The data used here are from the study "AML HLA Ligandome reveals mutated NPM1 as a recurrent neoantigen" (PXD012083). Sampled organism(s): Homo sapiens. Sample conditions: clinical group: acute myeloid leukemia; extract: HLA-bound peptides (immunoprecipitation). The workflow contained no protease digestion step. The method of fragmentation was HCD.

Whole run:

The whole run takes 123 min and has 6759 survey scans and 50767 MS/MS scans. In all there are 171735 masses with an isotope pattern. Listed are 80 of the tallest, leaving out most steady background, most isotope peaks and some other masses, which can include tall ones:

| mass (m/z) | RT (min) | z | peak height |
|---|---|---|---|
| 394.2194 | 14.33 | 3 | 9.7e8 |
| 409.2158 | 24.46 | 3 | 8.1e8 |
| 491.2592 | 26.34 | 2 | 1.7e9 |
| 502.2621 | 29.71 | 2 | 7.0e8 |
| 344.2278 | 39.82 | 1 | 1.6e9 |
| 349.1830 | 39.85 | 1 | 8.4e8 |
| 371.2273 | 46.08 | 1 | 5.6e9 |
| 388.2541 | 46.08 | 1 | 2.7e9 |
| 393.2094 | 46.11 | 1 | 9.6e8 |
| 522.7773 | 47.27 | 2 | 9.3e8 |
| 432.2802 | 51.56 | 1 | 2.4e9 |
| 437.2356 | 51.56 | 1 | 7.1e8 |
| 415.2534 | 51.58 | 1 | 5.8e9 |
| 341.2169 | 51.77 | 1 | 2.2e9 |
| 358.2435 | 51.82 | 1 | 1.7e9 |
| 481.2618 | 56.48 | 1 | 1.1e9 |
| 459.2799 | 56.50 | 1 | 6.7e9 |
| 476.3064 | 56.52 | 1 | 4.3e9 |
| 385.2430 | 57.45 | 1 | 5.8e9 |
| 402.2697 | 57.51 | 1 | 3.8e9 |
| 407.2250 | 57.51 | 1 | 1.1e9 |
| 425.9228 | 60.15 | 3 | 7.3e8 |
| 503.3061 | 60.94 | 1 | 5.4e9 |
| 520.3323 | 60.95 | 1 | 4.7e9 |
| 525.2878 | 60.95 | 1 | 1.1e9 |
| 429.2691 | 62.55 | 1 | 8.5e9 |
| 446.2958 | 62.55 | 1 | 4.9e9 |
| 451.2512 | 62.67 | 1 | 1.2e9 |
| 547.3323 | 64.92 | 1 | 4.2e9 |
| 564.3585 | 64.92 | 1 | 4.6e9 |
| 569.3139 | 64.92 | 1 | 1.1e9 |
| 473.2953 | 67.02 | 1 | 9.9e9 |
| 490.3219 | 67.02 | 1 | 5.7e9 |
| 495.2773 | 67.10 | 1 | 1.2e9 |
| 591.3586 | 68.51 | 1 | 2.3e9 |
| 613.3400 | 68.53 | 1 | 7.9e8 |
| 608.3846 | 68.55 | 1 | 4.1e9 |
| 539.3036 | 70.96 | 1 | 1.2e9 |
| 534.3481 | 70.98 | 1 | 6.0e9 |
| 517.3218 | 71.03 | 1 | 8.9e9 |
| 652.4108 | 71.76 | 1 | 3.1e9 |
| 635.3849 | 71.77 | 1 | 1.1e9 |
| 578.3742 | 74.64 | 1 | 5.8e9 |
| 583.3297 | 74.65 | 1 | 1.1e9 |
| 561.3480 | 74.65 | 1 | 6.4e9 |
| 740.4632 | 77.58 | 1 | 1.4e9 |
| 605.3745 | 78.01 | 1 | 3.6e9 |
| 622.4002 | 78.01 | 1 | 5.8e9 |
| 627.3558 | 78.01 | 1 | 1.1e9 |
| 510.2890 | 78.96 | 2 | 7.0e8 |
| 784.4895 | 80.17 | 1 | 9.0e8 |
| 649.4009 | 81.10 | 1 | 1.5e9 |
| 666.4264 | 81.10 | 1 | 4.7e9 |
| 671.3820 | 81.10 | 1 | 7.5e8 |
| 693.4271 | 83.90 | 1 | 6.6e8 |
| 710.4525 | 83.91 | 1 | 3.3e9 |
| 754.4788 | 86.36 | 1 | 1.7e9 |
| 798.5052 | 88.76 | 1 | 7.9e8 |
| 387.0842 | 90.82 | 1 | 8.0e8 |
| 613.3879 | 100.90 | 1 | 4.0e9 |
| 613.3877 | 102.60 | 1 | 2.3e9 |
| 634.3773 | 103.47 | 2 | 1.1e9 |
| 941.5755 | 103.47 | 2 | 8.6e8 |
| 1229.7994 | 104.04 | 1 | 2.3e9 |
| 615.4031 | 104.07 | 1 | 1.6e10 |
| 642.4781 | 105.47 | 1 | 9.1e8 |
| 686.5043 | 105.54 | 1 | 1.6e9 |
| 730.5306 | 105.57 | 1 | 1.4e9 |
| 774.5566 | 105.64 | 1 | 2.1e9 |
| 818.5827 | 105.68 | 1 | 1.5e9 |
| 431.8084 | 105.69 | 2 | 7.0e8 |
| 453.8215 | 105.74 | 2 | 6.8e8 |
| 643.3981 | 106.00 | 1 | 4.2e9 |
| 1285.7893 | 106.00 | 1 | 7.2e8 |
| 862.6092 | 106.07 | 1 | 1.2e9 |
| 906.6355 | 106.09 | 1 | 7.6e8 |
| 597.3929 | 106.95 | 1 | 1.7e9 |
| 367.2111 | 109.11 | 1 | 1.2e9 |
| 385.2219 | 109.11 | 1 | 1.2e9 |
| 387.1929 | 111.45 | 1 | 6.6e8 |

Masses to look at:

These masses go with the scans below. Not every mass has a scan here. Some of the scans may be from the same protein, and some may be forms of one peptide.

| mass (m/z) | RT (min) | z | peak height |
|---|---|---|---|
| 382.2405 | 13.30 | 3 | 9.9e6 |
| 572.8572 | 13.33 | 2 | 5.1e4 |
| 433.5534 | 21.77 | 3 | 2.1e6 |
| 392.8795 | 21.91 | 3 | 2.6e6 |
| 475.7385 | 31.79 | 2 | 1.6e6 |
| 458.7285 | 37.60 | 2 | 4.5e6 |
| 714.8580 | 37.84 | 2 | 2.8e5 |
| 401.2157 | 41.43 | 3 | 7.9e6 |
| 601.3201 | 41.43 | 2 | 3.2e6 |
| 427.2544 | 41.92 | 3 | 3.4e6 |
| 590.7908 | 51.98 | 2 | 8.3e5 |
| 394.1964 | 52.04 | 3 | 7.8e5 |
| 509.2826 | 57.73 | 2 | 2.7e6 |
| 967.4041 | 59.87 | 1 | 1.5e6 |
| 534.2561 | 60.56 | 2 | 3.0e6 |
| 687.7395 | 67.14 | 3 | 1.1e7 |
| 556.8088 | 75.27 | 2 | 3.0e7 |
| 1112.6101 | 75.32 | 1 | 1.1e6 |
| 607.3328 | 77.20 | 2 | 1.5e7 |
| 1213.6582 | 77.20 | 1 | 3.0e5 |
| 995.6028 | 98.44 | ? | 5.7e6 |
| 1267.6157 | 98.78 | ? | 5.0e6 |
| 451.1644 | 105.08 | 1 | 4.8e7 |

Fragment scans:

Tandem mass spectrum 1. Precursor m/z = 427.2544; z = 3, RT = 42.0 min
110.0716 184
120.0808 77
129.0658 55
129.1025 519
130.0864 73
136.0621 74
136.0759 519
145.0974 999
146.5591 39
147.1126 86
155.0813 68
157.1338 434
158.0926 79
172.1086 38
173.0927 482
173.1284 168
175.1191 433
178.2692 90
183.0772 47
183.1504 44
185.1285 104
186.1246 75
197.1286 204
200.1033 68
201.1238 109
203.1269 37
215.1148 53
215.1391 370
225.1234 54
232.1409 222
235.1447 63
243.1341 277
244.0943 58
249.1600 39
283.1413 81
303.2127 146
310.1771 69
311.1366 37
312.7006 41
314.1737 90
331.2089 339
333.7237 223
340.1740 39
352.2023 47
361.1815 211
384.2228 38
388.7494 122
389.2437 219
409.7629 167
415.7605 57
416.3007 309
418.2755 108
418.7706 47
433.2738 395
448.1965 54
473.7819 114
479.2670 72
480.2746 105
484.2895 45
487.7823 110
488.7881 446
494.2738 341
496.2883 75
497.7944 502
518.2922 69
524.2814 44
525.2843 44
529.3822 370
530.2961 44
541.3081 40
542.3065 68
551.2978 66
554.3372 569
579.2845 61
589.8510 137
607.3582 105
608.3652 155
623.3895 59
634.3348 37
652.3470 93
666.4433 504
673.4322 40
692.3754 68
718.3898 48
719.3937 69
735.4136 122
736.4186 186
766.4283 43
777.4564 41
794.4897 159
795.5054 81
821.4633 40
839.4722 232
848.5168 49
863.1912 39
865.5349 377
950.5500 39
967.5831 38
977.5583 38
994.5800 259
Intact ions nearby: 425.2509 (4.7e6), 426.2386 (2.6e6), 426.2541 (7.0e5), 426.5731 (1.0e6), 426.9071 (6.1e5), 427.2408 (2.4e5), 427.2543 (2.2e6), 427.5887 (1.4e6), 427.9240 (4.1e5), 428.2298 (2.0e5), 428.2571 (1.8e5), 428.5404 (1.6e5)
Fragment assignments: 110.07 = immonium H, 145.10 = a2, 155.08 = b2-H2O, 157.13 = int AI-CO, 158.09 = y1-NH3, 172.11 = int AQ-CO, 173.09 = b2, 175.12 = y1, 185.13 = int AI, 200.10 = int AQ, 215.14 = int IE-CO, 225.12 = int IE-H2O, 243.13 = int IE, 303.21 = y2, 314.17 = int AIE, 333.72 = y5++, 389.24 = y6-NH3++, 416.30 = y3, 433.27 = y7++, 480.27 = b9-H2O++, 488.79 = y8-H2O++, 497.79 = y8++, 529.38 = y4, 554.34 = y9++, 589.85 = y10++, 666.44 = y5, 794.49 = y6, 848.52 = y7-NH3, 865.53 = y7, 977.56 = b9, 994.58 = y8
Leading candidate: TAIEAQHLLKR
P(correct): 99%
Source protein: Glycogen [starch] synthase, muscle (GYS1, P13807)

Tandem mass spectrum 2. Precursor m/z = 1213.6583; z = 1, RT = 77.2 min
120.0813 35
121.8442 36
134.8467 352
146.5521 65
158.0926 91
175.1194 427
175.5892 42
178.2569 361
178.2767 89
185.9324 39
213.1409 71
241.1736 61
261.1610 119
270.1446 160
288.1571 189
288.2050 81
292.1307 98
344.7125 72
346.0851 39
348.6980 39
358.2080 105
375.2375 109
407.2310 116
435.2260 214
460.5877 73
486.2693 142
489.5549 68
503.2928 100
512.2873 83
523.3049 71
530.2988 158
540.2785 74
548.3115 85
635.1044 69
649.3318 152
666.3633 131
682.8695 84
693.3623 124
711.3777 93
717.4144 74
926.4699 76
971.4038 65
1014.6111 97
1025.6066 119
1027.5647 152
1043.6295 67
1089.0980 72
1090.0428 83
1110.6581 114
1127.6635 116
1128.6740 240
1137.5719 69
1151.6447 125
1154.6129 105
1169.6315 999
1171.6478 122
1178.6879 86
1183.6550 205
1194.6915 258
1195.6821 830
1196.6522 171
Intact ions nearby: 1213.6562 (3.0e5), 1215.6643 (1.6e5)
Fragment assignments: 120.08 = immonium F, 175.12 = y1, 288.16 = b3, 288.21 = y2, 375.24 = y3, 407.23 = a4, 435.23 = b4, 503.29 = y4, 530.30 = b5-H2O, 548.31 = b5, 649.33 = y5-NH3, 666.36 = y5, 693.36 = b6-H2O, 711.38 = b6, 926.47 = b8, 1196.65 = precursor-NH3
Leading candidate: TSVFLYQSLR
P(correct): 99%
Source protein: Transmembrane protein 201 (TMEM201, Q5SNT2)

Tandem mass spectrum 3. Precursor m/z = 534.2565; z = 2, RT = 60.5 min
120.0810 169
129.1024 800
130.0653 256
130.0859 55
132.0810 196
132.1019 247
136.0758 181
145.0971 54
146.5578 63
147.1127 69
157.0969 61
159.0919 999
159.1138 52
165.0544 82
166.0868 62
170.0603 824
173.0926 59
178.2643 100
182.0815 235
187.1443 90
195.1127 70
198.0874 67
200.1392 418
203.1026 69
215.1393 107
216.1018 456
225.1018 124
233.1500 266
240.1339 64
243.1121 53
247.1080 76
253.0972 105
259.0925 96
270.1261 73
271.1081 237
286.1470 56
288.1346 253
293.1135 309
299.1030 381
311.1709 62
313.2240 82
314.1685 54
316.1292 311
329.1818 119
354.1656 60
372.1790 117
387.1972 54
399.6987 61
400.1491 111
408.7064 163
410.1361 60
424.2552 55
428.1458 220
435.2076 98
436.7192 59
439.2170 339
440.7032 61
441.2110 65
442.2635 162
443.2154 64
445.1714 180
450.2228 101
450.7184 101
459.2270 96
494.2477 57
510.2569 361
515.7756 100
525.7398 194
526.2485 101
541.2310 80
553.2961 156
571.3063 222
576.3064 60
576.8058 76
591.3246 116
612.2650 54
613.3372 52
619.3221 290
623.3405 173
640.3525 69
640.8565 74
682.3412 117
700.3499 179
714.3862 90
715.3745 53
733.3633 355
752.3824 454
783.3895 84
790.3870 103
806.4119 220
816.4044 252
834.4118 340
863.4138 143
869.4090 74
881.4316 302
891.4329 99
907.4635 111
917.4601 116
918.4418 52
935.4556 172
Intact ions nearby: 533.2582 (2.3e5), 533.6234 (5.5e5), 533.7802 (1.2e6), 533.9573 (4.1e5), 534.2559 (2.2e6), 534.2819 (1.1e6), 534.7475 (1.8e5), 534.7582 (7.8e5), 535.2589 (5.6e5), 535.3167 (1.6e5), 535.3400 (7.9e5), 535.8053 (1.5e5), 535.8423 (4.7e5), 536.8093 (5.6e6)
Fragment assignments: 136.08 = immonium Y, 159.09 = immonium W, 182.08 = y1, 288.13 = a2, 293.11 = y2-H2O, 311.17 = int AKE-H2O, 313.22 = int IAK, 314.17 = int EIA, 316.13 = b2, 329.18 = int AKE, 354.17 = int EEI-H2O, 372.18 = int EEI, 435.21 = b7-NH3++, 439.22 = y3, 441.21 = y7++, 442.26 = int EIAK, 443.22 = int EEIA, 445.17 = b3, 510.26 = y4, 525.74 = precursor-NH3++, 623.34 = y5, 752.38 = y6, 863.41 = y7-H2O, 869.41 = b7-NH3, 881.43 = y7
Leading candidate: WEEIAKEY
P(correct): 99%
Source protein: 2-methoxy-6-polyprenyl-1,4-benzoquinol methylase, mitochondrial (COQ5, Q5HYK3)

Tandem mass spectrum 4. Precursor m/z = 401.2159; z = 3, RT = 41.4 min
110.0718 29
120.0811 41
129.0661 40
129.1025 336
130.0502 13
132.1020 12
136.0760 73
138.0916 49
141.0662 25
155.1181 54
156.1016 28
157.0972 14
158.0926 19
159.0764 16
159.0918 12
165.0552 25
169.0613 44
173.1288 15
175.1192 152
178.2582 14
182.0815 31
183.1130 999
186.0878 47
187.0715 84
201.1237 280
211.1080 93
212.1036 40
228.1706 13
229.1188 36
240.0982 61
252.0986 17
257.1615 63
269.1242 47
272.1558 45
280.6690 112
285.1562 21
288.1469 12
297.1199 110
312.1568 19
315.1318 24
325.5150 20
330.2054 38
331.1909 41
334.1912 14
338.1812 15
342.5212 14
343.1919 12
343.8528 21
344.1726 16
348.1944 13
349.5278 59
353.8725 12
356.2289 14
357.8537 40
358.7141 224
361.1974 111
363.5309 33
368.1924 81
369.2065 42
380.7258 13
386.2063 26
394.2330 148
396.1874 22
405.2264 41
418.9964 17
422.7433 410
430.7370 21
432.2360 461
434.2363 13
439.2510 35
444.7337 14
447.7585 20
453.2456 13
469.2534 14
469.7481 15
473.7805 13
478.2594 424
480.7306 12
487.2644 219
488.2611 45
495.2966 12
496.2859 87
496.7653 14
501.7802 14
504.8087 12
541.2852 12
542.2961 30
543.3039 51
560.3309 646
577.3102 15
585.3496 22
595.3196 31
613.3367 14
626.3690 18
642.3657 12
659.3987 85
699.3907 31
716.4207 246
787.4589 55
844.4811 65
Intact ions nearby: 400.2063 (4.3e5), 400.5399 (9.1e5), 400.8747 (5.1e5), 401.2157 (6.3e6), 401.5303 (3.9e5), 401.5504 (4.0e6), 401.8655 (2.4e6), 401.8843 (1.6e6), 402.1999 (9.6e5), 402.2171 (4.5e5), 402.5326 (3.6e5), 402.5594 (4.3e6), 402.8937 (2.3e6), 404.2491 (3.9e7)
Fragment assignments: 129.07 = int GA, 129.10 = int GV-CO, 157.10 = int GV, 158.09 = y1-NH3, 159.08 = int EG-CO, 159.09 = immonium W, 169.06 = int EG-H2O, 175.12 = y1, 186.09 = int GAG, 187.07 = int EG, 201.12 = a2, 211.11 = b2-H2O, 228.17 = int VK, 229.12 = b2, 272.16 = y4-NH3++, 280.67 = y4++, 285.16 = int GAGV, 315.13 = int EGAG, 330.21 = y5++, 344.17 = y2-NH3, 356.23 = int AGVK, 358.71 = y6++, 361.20 = y2, 394.23 = y7++, 422.74 = y8++, 432.24 = y3, 478.26 = y9-H2O++, 487.26 = y9++, 543.30 = y4-NH3, 560.33 = y4, 659.40 = y5, 699.39 = y6-NH3, 716.42 = y6, 787.46 = y7, 844.48 = y8
Leading candidate: EVEGAGVKAWR
P(correct): 99%
Source protein: Arrestin domain-containing protein 1 (ARRDC1, Q8N5I2)

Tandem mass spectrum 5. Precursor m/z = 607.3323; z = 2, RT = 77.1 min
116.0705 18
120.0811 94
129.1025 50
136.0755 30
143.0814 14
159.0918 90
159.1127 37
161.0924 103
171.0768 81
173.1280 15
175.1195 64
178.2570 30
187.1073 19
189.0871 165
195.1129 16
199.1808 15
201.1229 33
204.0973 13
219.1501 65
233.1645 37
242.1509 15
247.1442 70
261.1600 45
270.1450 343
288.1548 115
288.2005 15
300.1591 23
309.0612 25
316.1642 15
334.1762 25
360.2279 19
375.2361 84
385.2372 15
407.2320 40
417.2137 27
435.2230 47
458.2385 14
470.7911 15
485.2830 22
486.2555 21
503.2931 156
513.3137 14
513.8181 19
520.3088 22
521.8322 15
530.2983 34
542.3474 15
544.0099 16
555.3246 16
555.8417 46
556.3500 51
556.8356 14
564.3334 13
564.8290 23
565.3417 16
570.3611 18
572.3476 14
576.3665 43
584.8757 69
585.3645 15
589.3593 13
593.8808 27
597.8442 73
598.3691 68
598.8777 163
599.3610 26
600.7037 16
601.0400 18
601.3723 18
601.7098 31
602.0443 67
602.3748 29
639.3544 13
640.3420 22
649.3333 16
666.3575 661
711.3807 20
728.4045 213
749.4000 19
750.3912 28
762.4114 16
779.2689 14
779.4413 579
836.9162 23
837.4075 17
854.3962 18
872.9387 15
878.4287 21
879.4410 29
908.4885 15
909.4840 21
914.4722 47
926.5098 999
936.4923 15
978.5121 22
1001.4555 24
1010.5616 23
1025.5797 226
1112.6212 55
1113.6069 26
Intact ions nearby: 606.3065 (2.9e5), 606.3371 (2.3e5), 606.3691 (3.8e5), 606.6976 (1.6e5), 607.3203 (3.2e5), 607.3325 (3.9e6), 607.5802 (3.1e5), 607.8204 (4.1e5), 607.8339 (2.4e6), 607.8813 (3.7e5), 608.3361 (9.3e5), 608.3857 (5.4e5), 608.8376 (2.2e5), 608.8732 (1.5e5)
Same neutral mass as scan 2, in a different charge state and at about the same time. Shared peaks include scan 2's b3, b4, b6, y1, y2, y3, y4 and y5.
Fragment assignments: 120.08 = immonium F, 136.08 = immonium Y, 159.11 = int SV-CO, 161.09 = a2, 171.08 = b2-H2O, 173.13 = int SL-CO, 175.12 = y1, 187.11 = int SV, 189.09 = b2, 201.12 = int SL, 219.15 = int VF-CO, 233.16 = int FL-CO, 247.14 = int VF, 261.16 = int FL, 270.15 = b3-H2O, 288.15 = b3, 288.20 = y2, 316.16 = int SVF-H2O, 334.18 = int SVF, 360.23 = int VFL, 375.24 = y3, 407.23 = a4, 417.21 = b4-H2O, 435.22 = b4, 485.28 = y4-H2O, 503.29 = y4, 530.30 = b5-H2O, 649.33 = y5-NH3, 666.36 = y5, 711.38 = b6, 762.41 = y6-NH3, 779.44 = y6, 908.49 = y7-H2O, 909.48 = y7-NH3, 926.51 = y7, 1025.58 = y8, 1112.62 = y9
Leading candidate: TSVFLYQSLR
P(correct): 99%
Source protein: Transmembrane protein 201 (TMEM201, Q5SNT2)

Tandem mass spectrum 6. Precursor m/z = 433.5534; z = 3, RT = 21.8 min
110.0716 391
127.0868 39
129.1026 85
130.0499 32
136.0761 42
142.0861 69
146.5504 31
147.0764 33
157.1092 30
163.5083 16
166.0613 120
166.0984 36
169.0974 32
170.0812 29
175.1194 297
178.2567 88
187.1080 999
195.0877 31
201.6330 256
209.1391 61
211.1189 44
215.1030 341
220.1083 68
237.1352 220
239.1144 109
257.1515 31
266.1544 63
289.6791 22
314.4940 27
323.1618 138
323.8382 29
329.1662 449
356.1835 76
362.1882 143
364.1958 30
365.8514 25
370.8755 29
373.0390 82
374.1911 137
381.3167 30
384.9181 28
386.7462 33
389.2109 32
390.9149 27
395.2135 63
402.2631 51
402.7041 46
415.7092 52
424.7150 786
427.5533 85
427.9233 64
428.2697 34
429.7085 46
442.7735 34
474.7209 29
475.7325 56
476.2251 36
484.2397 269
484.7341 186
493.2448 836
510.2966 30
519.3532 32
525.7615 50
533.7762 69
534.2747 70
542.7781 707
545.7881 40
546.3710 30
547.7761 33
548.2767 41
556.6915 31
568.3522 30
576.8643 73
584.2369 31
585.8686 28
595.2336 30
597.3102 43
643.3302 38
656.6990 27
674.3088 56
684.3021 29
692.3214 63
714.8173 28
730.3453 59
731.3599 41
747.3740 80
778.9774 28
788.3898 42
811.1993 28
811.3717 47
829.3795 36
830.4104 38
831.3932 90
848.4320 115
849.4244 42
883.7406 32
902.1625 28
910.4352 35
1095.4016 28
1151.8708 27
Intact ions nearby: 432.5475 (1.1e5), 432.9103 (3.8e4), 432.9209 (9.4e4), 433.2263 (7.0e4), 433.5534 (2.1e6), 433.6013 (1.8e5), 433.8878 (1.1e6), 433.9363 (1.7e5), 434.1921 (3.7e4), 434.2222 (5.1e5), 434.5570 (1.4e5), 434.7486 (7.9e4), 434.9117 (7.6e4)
Fragment assignments: 110.07 = immonium H, 157.11 = y1-H2O, 175.12 = y1, 187.11 = a2, 201.63 = y3++, 209.14 = int VH-CO, 211.12 = int HT-CO, 215.10 = b2, 237.14 = int VH, 239.11 = int HT, 257.15 = y4-H2O++, 266.15 = y4++, 329.17 = y8+++, 362.19 = y9+++, 374.19 = y6++, 395.21 = y10+++, 402.26 = y3, 415.71 = y7-H2O++, 424.72 = y7++, 427.55 = precursor-H2O+++, 484.24 = y8-H2O++, 484.73 = y8-NH3++, 493.24 = y8++, 533.78 = y9-H2O++, 534.27 = y9-H2O++ iso1, 542.78 = y9++, 730.35 = y6-NH3, 747.37 = y6, 830.41 = y7-H2O, 831.39 = y7-NH3, 848.43 = y7
Leading candidate: DVVHTSEEARR
P(correct): 99%
Source protein: Exportin-T (XPOT, O43592)

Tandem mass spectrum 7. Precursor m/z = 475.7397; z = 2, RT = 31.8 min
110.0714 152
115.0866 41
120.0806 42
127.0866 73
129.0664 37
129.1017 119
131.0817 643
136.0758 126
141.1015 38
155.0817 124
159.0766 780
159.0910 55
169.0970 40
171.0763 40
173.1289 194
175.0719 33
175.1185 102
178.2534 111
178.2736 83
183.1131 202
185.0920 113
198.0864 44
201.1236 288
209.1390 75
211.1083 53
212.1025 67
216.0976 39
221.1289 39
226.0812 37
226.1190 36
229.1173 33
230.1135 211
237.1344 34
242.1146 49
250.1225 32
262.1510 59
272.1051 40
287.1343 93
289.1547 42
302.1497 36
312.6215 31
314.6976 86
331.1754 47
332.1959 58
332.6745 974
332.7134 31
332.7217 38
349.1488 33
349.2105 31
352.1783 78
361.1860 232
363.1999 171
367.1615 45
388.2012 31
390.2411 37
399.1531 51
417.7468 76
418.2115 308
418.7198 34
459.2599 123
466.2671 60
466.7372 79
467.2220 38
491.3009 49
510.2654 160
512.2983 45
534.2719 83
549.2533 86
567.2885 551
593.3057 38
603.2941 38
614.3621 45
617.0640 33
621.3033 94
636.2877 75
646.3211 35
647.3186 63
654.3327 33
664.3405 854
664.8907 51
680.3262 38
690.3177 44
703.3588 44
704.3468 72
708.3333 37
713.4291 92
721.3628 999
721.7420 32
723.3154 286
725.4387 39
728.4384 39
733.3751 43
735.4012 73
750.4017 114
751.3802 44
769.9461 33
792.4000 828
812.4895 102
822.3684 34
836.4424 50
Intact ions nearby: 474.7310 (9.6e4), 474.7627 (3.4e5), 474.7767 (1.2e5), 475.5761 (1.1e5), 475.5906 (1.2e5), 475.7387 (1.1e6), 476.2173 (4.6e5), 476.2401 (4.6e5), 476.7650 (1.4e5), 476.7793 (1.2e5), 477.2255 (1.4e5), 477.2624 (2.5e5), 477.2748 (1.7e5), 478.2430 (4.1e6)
Fragment assignments: 120.08 = immonium F, 127.09 = int GP-CO, 129.07 = int AG, 131.08 = a2, 155.08 = int GP, 159.08 = b2, 175.12 = y1, 212.10 = b3-H2O, 226.12 = int AGP, 230.11 = b3, 262.15 = y2, 287.13 = b4, 302.15 = int PGF, 332.67 = y6++, 352.18 = y7-H2O++, 361.19 = y7++, 363.20 = y3, 466.74 = precursor-H2O++, 467.22 = precursor-NH3++, 510.27 = y4, 567.29 = y5, 647.32 = y6-NH3, 664.34 = y6, 703.36 = y7-H2O, 721.36 = y7, 792.40 = y8
Leading candidate: SAAGPGFTSR
P(correct): 99%
Source protein: Transcription factor 20 (TCF20, Q9UGU0)

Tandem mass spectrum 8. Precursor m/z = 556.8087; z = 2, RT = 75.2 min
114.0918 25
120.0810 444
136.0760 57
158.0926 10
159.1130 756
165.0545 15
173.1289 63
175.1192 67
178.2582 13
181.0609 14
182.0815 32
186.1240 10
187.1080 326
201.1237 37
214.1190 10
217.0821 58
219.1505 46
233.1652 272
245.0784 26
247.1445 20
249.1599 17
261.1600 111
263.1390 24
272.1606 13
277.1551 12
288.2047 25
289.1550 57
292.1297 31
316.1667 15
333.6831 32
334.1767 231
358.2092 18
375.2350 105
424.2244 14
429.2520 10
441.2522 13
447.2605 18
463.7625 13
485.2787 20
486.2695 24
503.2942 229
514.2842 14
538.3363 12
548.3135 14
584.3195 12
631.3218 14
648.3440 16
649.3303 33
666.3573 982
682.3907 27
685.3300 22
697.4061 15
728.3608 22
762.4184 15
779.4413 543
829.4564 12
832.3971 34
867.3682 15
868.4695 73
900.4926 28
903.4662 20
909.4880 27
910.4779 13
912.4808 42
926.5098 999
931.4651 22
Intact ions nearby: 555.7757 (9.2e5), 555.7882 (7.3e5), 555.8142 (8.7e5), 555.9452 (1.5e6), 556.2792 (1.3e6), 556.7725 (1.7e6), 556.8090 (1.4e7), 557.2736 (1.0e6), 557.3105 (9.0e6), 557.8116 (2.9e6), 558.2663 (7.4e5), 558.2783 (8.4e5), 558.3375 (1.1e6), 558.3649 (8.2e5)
Compared with scan 5, this peptide measures about 101.05 Da lighter. Recurring here: that scan's y1, y2, y3, y4, y5, y6 and y7. Moved by the same mass: scan 5's b3 to 187.11 (b2 here), b4 to 334.18 (b3 here).
Fragment assignments: 120.08 = immonium F, 136.08 = immonium Y, 158.09 = y1-NH3, 159.11 = a2, 173.13 = int SL-CO, 175.12 = y1, 187.11 = b2, 201.12 = int SL, 219.15 = int VF-CO, 233.17 = int FL-CO, 247.14 = int VF, 249.16 = int LY-CO, 261.16 = int FL, 277.16 = int LY, 288.20 = y2, 292.13 = int YQ, 316.17 = b3-H2O, 333.68 = y5++, 334.18 = b3, 358.21 = y3-NH3, 375.24 = y3, 424.22 = int FLY, 429.25 = b4-H2O, 447.26 = b4, 463.76 = y7++, 485.28 = y4-H2O, 486.27 = y4-NH3, 503.29 = y4, 648.34 = y5-H2O, 649.33 = y5-NH3, 666.36 = y5, 762.42 = y6-NH3, 779.44 = y6, 909.49 = y7-NH3, 926.51 = y7
Leading candidate: SVFLYQSLR
P(correct): 99%
Source protein: Transmembrane protein 201 (TMEM201, Q5SNT2)

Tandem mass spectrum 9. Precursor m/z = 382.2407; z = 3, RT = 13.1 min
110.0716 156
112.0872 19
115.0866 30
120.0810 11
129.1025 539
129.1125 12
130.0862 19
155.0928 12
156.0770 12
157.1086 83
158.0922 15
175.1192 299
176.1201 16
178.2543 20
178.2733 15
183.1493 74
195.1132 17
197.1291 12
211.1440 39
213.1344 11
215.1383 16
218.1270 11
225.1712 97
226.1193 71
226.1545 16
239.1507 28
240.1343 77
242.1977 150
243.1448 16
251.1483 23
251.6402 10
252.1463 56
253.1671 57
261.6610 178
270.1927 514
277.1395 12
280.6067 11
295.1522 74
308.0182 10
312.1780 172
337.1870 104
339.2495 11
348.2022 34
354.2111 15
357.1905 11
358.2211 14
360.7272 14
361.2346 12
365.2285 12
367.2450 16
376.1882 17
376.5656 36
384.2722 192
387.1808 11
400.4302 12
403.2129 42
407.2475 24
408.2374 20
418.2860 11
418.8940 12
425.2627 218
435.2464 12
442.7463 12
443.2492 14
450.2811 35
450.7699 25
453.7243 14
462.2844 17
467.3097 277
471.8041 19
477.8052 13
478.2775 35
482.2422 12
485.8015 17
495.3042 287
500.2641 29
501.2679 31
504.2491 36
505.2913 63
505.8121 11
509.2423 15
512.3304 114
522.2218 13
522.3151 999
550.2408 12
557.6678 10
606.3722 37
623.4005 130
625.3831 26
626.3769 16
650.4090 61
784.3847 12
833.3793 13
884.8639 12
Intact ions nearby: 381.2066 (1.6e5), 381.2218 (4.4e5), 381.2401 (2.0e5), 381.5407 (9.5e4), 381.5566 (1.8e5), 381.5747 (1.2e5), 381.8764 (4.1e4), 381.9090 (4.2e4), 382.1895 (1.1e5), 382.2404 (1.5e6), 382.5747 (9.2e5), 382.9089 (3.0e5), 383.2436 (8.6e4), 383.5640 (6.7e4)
Fragment assignments: 110.07 = immonium H, 112.09 = immonium R-NH3, 129.11 = a1, 157.11 = y1-H2O, 158.09 = y1-NH3, 175.12 = y1, 176.12 = y1 iso1, 183.15 = int LP-CO, 211.14 = int LP, 213.13 = y3++, 226.12 = int PQ, 226.15 = int KP, 239.15 = b4-H2O++, 242.20 = a2, 251.15 = int LH, 253.17 = b2-NH3, 261.66 = y4++, 270.19 = b2, 295.15 = y2-NH3, 312.18 = y2, 339.25 = a3, 348.20 = int PLH, 354.21 = int PQK, 360.73 = b6++, 367.25 = b3, 376.57 = precursor-NH3+++, 408.24 = y3-NH3, 425.26 = y3, 467.31 = a4, 478.28 = b4-NH3, 485.80 = b8++, 495.30 = b4, 505.29 = y4-NH3, 522.32 = y4, 606.37 = b5-NH3, 623.40 = b5, 650.41 = y5
Leading candidate: RLPQKPLHR
P(correct): 99%
Source protein: Microtubule organization protein AKNA (AKNA, Q7Z591)

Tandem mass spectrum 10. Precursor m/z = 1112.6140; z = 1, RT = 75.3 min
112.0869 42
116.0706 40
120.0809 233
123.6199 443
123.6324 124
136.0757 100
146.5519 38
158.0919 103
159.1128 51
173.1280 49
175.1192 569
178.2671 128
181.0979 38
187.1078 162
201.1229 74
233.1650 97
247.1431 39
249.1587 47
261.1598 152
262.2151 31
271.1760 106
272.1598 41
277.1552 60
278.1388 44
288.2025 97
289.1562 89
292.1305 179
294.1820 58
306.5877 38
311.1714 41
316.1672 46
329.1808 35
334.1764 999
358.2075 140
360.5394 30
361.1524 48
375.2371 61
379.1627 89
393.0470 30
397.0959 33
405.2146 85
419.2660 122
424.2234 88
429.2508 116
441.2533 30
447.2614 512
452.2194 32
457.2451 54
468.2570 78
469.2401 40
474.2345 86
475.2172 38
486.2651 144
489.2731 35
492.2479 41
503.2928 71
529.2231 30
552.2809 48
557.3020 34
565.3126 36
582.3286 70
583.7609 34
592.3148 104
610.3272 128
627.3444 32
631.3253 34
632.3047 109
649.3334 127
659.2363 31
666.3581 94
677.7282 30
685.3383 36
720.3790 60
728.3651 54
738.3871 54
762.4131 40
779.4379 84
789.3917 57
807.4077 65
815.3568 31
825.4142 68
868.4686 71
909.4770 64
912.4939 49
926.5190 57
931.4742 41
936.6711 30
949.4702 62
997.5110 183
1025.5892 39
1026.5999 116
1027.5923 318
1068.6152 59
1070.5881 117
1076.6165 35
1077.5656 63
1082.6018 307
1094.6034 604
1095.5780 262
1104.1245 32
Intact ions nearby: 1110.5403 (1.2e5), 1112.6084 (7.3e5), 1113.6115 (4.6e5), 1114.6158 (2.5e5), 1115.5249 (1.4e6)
Same neutral mass as scan 8, in a different charge state and at about the same time. Recurring here: that scan's b4, y1, y2, y3, y4, y5, y6 and y7.
Fragment assignments: 112.09 = immonium R-NH3, 120.08 = immonium F, 136.08 = immonium Y, 159.11 = a2, 173.13 = int SL-CO, 175.12 = y1, 187.11 = b2, 201.12 = int SL, 233.17 = int FL-CO, 247.14 = int VF, 249.16 = int LY-CO, 261.16 = int FL, 277.16 = int LY, 288.20 = y2, 292.13 = int YQ, 311.17 = int QSL-H2O, 329.18 = int QSL, 334.18 = b3, 361.15 = int YQS-H2O, 375.24 = y3, 379.16 = int YQS, 405.21 = int LYQ, 419.27 = a4, 424.22 = int FLY, 429.25 = b4-H2O, 447.26 = b4, 486.27 = y4-NH3, 492.25 = int LYQS, 503.29 = y4, 552.28 = int FLYQ, 582.33 = a5, 592.31 = b5-H2O, 610.33 = b5, 649.33 = y5-NH3, 666.36 = y5, 720.38 = b6-H2O, 738.39 = b6, 762.41 = y6-NH3, 779.44 = y6, 807.41 = b7-H2O, 825.41 = b7, 909.48 = y7-NH3, 926.52 = y7, 1025.59 = y8, 1094.60 = precursor-H2O, 1095.58 = precursor-NH3
Leading candidate: SVFLYQSLR
P(correct): 99%
Source protein: Transmembrane protein 201 (TMEM201, Q5SNT2)

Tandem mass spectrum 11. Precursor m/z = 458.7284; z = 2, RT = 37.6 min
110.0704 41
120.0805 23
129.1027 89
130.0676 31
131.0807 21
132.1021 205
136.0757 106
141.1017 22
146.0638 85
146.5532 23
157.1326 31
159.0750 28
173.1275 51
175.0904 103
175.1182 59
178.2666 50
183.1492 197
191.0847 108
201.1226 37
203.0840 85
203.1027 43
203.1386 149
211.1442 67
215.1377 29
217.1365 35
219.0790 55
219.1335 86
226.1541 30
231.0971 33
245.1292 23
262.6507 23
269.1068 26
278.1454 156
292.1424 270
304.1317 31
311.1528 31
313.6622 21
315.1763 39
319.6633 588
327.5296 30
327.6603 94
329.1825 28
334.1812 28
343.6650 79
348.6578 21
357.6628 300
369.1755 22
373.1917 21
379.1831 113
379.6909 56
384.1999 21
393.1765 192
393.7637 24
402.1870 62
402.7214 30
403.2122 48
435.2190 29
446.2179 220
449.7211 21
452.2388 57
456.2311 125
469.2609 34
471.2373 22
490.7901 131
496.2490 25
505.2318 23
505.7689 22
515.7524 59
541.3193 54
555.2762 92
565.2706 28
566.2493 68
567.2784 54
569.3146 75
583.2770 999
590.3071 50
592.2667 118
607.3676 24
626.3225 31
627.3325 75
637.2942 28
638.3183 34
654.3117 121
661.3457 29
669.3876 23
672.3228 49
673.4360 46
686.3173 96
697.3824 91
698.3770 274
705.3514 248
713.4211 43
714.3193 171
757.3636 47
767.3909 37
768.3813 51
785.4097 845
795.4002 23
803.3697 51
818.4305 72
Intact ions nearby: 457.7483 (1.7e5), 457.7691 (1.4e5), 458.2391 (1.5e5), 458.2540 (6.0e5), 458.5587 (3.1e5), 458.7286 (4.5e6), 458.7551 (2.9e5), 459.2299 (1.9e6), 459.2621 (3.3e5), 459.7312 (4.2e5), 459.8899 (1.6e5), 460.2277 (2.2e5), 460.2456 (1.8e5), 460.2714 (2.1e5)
Fragment assignments: 110.07 = immonium H, 131.08 = int SA-CO, 132.10 = y1, 159.08 = int SA, 175.09 = int MA-CO, 191.08 = a2, 203.08 = int MA, 203.14 = y2, 219.08 = b2, 269.11 = int HM, 292.14 = b5++, 315.18 = int SAR, 334.18 = y3, 348.66 = b6-H2O++, 357.66 = b6++, 384.20 = y7-H2O++, 393.18 = b7++, 446.22 = b4, 449.72 = precursor-H2O++, 452.24 = int SARH, 471.24 = y4, 496.25 = int ARHM, 565.27 = b5-H2O, 566.25 = b5-NH3, 583.28 = b5, 627.33 = y5, 698.38 = y6, 714.32 = b6, 767.39 = y7-H2O, 768.38 = y7-NH3, 785.41 = y7
Leading candidate: MSARHMAL
P(correct): 99%
Source protein: Glycogen [starch] synthase, muscle (GYS1, P13807)

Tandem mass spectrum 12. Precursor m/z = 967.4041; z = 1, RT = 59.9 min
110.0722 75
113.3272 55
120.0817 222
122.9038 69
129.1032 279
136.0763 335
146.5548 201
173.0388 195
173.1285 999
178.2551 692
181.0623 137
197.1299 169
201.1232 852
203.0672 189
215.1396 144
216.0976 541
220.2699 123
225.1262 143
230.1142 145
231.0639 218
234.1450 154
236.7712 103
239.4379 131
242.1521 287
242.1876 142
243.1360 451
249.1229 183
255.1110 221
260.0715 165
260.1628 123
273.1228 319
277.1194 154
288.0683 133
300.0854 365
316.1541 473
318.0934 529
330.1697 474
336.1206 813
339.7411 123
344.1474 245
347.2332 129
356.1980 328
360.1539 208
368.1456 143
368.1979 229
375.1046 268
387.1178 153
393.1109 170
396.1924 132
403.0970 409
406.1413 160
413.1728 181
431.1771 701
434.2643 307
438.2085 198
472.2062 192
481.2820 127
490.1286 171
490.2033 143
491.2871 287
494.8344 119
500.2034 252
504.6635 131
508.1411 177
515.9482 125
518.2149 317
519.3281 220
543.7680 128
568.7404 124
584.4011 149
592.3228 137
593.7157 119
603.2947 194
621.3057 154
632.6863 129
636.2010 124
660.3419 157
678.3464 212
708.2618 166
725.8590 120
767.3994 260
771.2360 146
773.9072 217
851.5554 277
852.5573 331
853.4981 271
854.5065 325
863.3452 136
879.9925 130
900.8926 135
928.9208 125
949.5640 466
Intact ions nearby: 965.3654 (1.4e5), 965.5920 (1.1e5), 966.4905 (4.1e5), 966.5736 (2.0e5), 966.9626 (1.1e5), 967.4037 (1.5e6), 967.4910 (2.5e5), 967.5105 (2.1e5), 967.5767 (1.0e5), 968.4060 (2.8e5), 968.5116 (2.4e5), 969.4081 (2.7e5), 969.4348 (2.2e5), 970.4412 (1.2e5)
Fragment assignments: 173.13 = a2, 201.12 = b2, 242.15 = y2-H2O, 260.16 = y2, 316.15 = b3, 413.17 = b4-H2O, 431.18 = b4, 500.20 = b5-H2O, 518.21 = b5, 708.26 = b7, 863.35 = y8-NH3
Leading candidate: SLDDSCSQL
P(correct): 98%
Source protein: Glycogen [starch] synthase, muscle (GYS1, P13807)

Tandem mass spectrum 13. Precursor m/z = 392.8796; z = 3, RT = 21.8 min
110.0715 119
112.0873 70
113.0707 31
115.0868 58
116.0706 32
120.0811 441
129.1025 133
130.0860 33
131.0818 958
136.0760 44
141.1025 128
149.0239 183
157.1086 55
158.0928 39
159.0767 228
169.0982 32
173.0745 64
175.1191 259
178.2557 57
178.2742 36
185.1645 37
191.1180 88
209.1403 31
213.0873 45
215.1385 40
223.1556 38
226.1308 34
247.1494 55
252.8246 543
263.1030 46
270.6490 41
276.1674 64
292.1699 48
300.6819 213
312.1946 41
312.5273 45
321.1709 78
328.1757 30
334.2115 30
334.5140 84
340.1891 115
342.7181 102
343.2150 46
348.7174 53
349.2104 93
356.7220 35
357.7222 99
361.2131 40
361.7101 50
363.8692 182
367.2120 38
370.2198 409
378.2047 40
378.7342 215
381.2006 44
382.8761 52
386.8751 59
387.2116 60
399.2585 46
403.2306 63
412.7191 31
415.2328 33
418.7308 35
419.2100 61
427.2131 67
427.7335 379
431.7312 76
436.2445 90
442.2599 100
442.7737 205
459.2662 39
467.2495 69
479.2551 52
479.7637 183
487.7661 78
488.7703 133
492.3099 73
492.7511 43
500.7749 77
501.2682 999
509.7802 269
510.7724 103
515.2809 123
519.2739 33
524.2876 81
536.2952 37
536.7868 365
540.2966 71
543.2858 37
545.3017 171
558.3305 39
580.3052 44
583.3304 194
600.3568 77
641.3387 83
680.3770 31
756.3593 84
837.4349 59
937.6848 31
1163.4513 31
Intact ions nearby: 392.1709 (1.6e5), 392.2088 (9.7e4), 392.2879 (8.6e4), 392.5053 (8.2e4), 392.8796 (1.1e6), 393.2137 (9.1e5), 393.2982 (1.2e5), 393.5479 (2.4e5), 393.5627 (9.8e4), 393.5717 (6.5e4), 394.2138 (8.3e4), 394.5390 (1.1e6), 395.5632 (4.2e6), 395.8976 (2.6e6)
Fragment assignments: 112.09 = immonium R-NH3, 120.08 = immonium F, 131.08 = a2, 141.10 = int PA-CO, 157.11 = y1-H2O, 158.09 = y1-NH3, 159.08 = b2, 169.10 = int PA, 175.12 = y1, 263.10 = int FD, 276.17 = y2, 292.17 = y5-NH3++, 300.68 = y5++, 340.19 = y8+++, 363.87 = y9+++, 370.22 = y6-NH3++, 378.73 = y6++, 386.88 = precursor-H2O+++, 387.21 = precursor-H2O+++ iso1, 427.73 = y7-NH3++, 436.24 = y7++, 492.75 = b9-H2O++, 500.77 = y8-H2O++, 501.27 = y8-NH3++, 509.78 = y8++, 536.30 = y9-H2O++, 536.79 = y9-NH3++, 545.30 = y9++, 583.33 = y5-NH3, 600.36 = y5
Leading candidate: SAFDRPARTR
P(correct): 99%
Source protein: Microtubule organization protein AKNA (AKNA, Q7Z591)

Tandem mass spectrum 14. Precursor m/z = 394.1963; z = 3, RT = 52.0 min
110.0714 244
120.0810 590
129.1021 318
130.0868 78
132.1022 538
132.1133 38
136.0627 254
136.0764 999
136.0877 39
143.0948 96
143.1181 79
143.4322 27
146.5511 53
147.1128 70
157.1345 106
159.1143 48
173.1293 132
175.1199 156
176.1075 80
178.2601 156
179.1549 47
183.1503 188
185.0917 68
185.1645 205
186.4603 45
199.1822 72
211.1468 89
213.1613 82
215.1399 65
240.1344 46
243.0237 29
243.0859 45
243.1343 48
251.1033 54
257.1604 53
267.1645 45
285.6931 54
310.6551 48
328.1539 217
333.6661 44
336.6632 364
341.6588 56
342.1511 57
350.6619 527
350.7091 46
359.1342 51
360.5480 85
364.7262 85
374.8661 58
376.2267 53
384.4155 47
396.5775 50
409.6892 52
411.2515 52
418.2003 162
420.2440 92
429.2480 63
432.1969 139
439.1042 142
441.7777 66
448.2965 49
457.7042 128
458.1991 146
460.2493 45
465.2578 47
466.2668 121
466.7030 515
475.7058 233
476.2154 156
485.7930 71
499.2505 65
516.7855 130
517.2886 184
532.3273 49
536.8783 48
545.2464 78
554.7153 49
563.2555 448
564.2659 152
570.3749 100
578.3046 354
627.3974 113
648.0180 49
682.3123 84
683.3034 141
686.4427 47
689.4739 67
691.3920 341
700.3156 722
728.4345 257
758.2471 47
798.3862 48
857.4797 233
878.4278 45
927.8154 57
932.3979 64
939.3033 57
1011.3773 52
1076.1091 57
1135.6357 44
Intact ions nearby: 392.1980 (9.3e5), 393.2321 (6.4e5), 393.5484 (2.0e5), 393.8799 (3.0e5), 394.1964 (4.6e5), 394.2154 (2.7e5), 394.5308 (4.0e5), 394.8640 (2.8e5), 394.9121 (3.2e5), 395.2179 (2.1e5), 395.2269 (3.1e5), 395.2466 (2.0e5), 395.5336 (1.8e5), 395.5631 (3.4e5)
Fragment assignments: 110.07 = immonium H, 132.10 = y1, 136.08 = immonium Y, 213.16 = y2-H2O, 341.66 = b5-H2O++, 342.15 = b5-NH3++, 350.66 = b5++, 432.20 = b6++, 466.70 = b7-H2O++, 475.71 = b7++, 545.25 = b4-H2O, 563.26 = b4, 682.31 = b5-H2O, 700.32 = b5, 932.40 = b7-H2O
Leading candidate: QRYDHYSVL
P(correct): 98%
Source protein: Hexosaminidase D (HEXD, Q8WVB3)

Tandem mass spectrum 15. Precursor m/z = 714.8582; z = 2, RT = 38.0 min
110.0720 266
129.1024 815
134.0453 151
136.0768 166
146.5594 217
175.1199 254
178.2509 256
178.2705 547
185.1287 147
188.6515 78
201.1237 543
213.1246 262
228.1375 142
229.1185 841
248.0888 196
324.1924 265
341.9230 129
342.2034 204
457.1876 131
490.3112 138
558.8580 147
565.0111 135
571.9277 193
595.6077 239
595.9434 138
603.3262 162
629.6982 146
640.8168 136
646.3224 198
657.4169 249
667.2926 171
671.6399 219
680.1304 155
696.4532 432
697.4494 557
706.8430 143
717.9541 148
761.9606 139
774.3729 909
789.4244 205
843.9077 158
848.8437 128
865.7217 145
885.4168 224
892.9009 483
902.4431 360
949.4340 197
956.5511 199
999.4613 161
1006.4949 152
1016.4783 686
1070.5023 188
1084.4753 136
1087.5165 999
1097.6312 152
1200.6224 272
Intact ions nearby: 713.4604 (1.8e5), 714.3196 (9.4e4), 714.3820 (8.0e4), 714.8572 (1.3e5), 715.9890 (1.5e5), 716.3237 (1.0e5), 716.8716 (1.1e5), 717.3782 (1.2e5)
Fragment assignments: 175.12 = y1, 201.12 = a2, 229.12 = b2, 324.19 = b3-H2O, 342.20 = b3, 646.32 = y5, 774.37 = y7, 885.42 = y8-NH3, 902.44 = y8, 999.46 = y9-NH3, 1016.48 = y9, 1070.50 = y10-NH3, 1087.52 = y10
Leading candidate: EVIANQGAENVER
P(correct): 99%
Source protein: Exportin-T (XPOT, O43592)

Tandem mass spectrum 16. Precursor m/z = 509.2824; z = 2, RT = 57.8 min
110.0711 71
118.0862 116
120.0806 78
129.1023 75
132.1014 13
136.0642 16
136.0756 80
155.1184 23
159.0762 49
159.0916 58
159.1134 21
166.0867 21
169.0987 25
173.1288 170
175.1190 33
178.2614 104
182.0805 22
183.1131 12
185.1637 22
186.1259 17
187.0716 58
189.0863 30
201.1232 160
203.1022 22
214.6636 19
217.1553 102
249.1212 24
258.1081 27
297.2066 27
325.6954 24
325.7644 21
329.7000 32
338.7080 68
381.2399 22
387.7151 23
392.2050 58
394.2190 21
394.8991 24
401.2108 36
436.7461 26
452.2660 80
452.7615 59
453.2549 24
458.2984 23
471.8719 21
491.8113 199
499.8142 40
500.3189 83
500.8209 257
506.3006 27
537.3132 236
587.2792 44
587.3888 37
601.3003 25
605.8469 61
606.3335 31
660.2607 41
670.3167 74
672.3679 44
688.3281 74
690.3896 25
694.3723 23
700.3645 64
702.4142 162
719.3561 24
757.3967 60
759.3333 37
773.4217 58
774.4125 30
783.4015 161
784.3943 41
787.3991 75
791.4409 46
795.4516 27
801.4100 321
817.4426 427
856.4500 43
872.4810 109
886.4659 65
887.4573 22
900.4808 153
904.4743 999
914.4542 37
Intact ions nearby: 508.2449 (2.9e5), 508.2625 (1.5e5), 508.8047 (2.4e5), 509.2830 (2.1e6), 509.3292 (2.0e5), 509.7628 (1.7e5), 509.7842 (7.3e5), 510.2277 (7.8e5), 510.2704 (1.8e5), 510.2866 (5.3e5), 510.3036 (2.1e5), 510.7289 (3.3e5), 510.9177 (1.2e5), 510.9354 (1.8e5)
Fragment assignments: 118.09 = y1, 173.13 = a2, 183.11 = b2-H2O, 201.12 = b2, 217.16 = y2, 392.21 = b7-H2O++, 401.21 = b7++, 587.28 = b5, 587.39 = y5, 672.37 = a6, 700.36 = b6, 702.41 = y6, 773.42 = a7, 783.40 = b7-H2O, 801.41 = b7, 817.44 = y7, 872.48 = a8, 886.47 = y8-H2O, 887.46 = y8-NH3, 900.48 = b8, 904.47 = y8
Leading candidate: ISDDRLTVV
P(correct): 99%
Source protein: Set1/Ash2 histone methyltransferase complex subunit ASH2 (ASH2L, Q9UBL3)

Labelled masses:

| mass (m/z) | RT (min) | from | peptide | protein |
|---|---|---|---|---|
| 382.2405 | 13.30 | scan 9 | RLPQKPLHR | AKNA |
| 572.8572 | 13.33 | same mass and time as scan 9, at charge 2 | RLPQKPLHR | AKNA |
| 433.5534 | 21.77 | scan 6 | DVVHTSEEARR | XPOT |
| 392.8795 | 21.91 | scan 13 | SAFDRPARTR | AKNA |
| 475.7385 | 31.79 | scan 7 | SAAGPGFTSR | TCF20 |
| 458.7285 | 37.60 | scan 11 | MSARHMAL | GYS1 |
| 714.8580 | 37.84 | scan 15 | EVIANQGAENVER | XPOT |
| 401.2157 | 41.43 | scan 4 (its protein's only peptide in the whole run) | EVEGAGVKAWR | ARRDC1 (rests on one peptide) |
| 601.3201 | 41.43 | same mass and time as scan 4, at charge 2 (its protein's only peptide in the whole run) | EVEGAGVKAWR | ARRDC1 (rests on one peptide) |
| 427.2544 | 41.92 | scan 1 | TAIEAQHLLKR | GYS1 |
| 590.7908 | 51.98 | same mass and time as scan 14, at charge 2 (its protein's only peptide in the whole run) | QRYDHYSVL | HEXD (rests on one peptide) |
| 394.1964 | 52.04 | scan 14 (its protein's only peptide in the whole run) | QRYDHYSVL | HEXD (rests on one peptide) |
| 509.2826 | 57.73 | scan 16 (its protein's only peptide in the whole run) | ISDDRLTVV | ASH2L (rests on one peptide) |
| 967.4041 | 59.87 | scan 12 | SLDDSCSQL | GYS1 |
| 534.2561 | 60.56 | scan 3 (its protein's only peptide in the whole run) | WEEIAKEY | COQ5 (rests on one peptide) |
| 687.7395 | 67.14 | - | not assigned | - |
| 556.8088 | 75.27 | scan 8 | SVFLYQSLR | TMEM201 |
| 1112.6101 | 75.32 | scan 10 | SVFLYQSLR | TMEM201 |
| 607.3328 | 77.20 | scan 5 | TSVFLYQSLR | TMEM201 |
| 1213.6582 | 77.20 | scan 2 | TSVFLYQSLR | TMEM201 |
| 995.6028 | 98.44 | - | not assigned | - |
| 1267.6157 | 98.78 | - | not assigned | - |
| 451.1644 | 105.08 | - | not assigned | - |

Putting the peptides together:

- Scans 1, 11 and 12: 3 peptides of Glycogen [starch] synthase, muscle (GYS1, P13807). These scans cover residues 262-272, 559-567 and 606-613 of its 737 residues.
- Scans 2, 5, 8 and 10: 2 peptides of Transmembrane protein 201 (TMEM201, Q5SNT2). These scans cover residues 657-666 of its 666 residues.
- Scans 6 and 15: 2 peptides of Exportin-T (XPOT, O43592). These scans cover residues 157-167 and 812-824 of its 962 residues.
- Scans 9 and 13: 2 peptides of Microtubule organization protein AKNA (AKNA, Q7Z591). These scans cover residues 898-906 and 1108-1117 of its 1439 residues.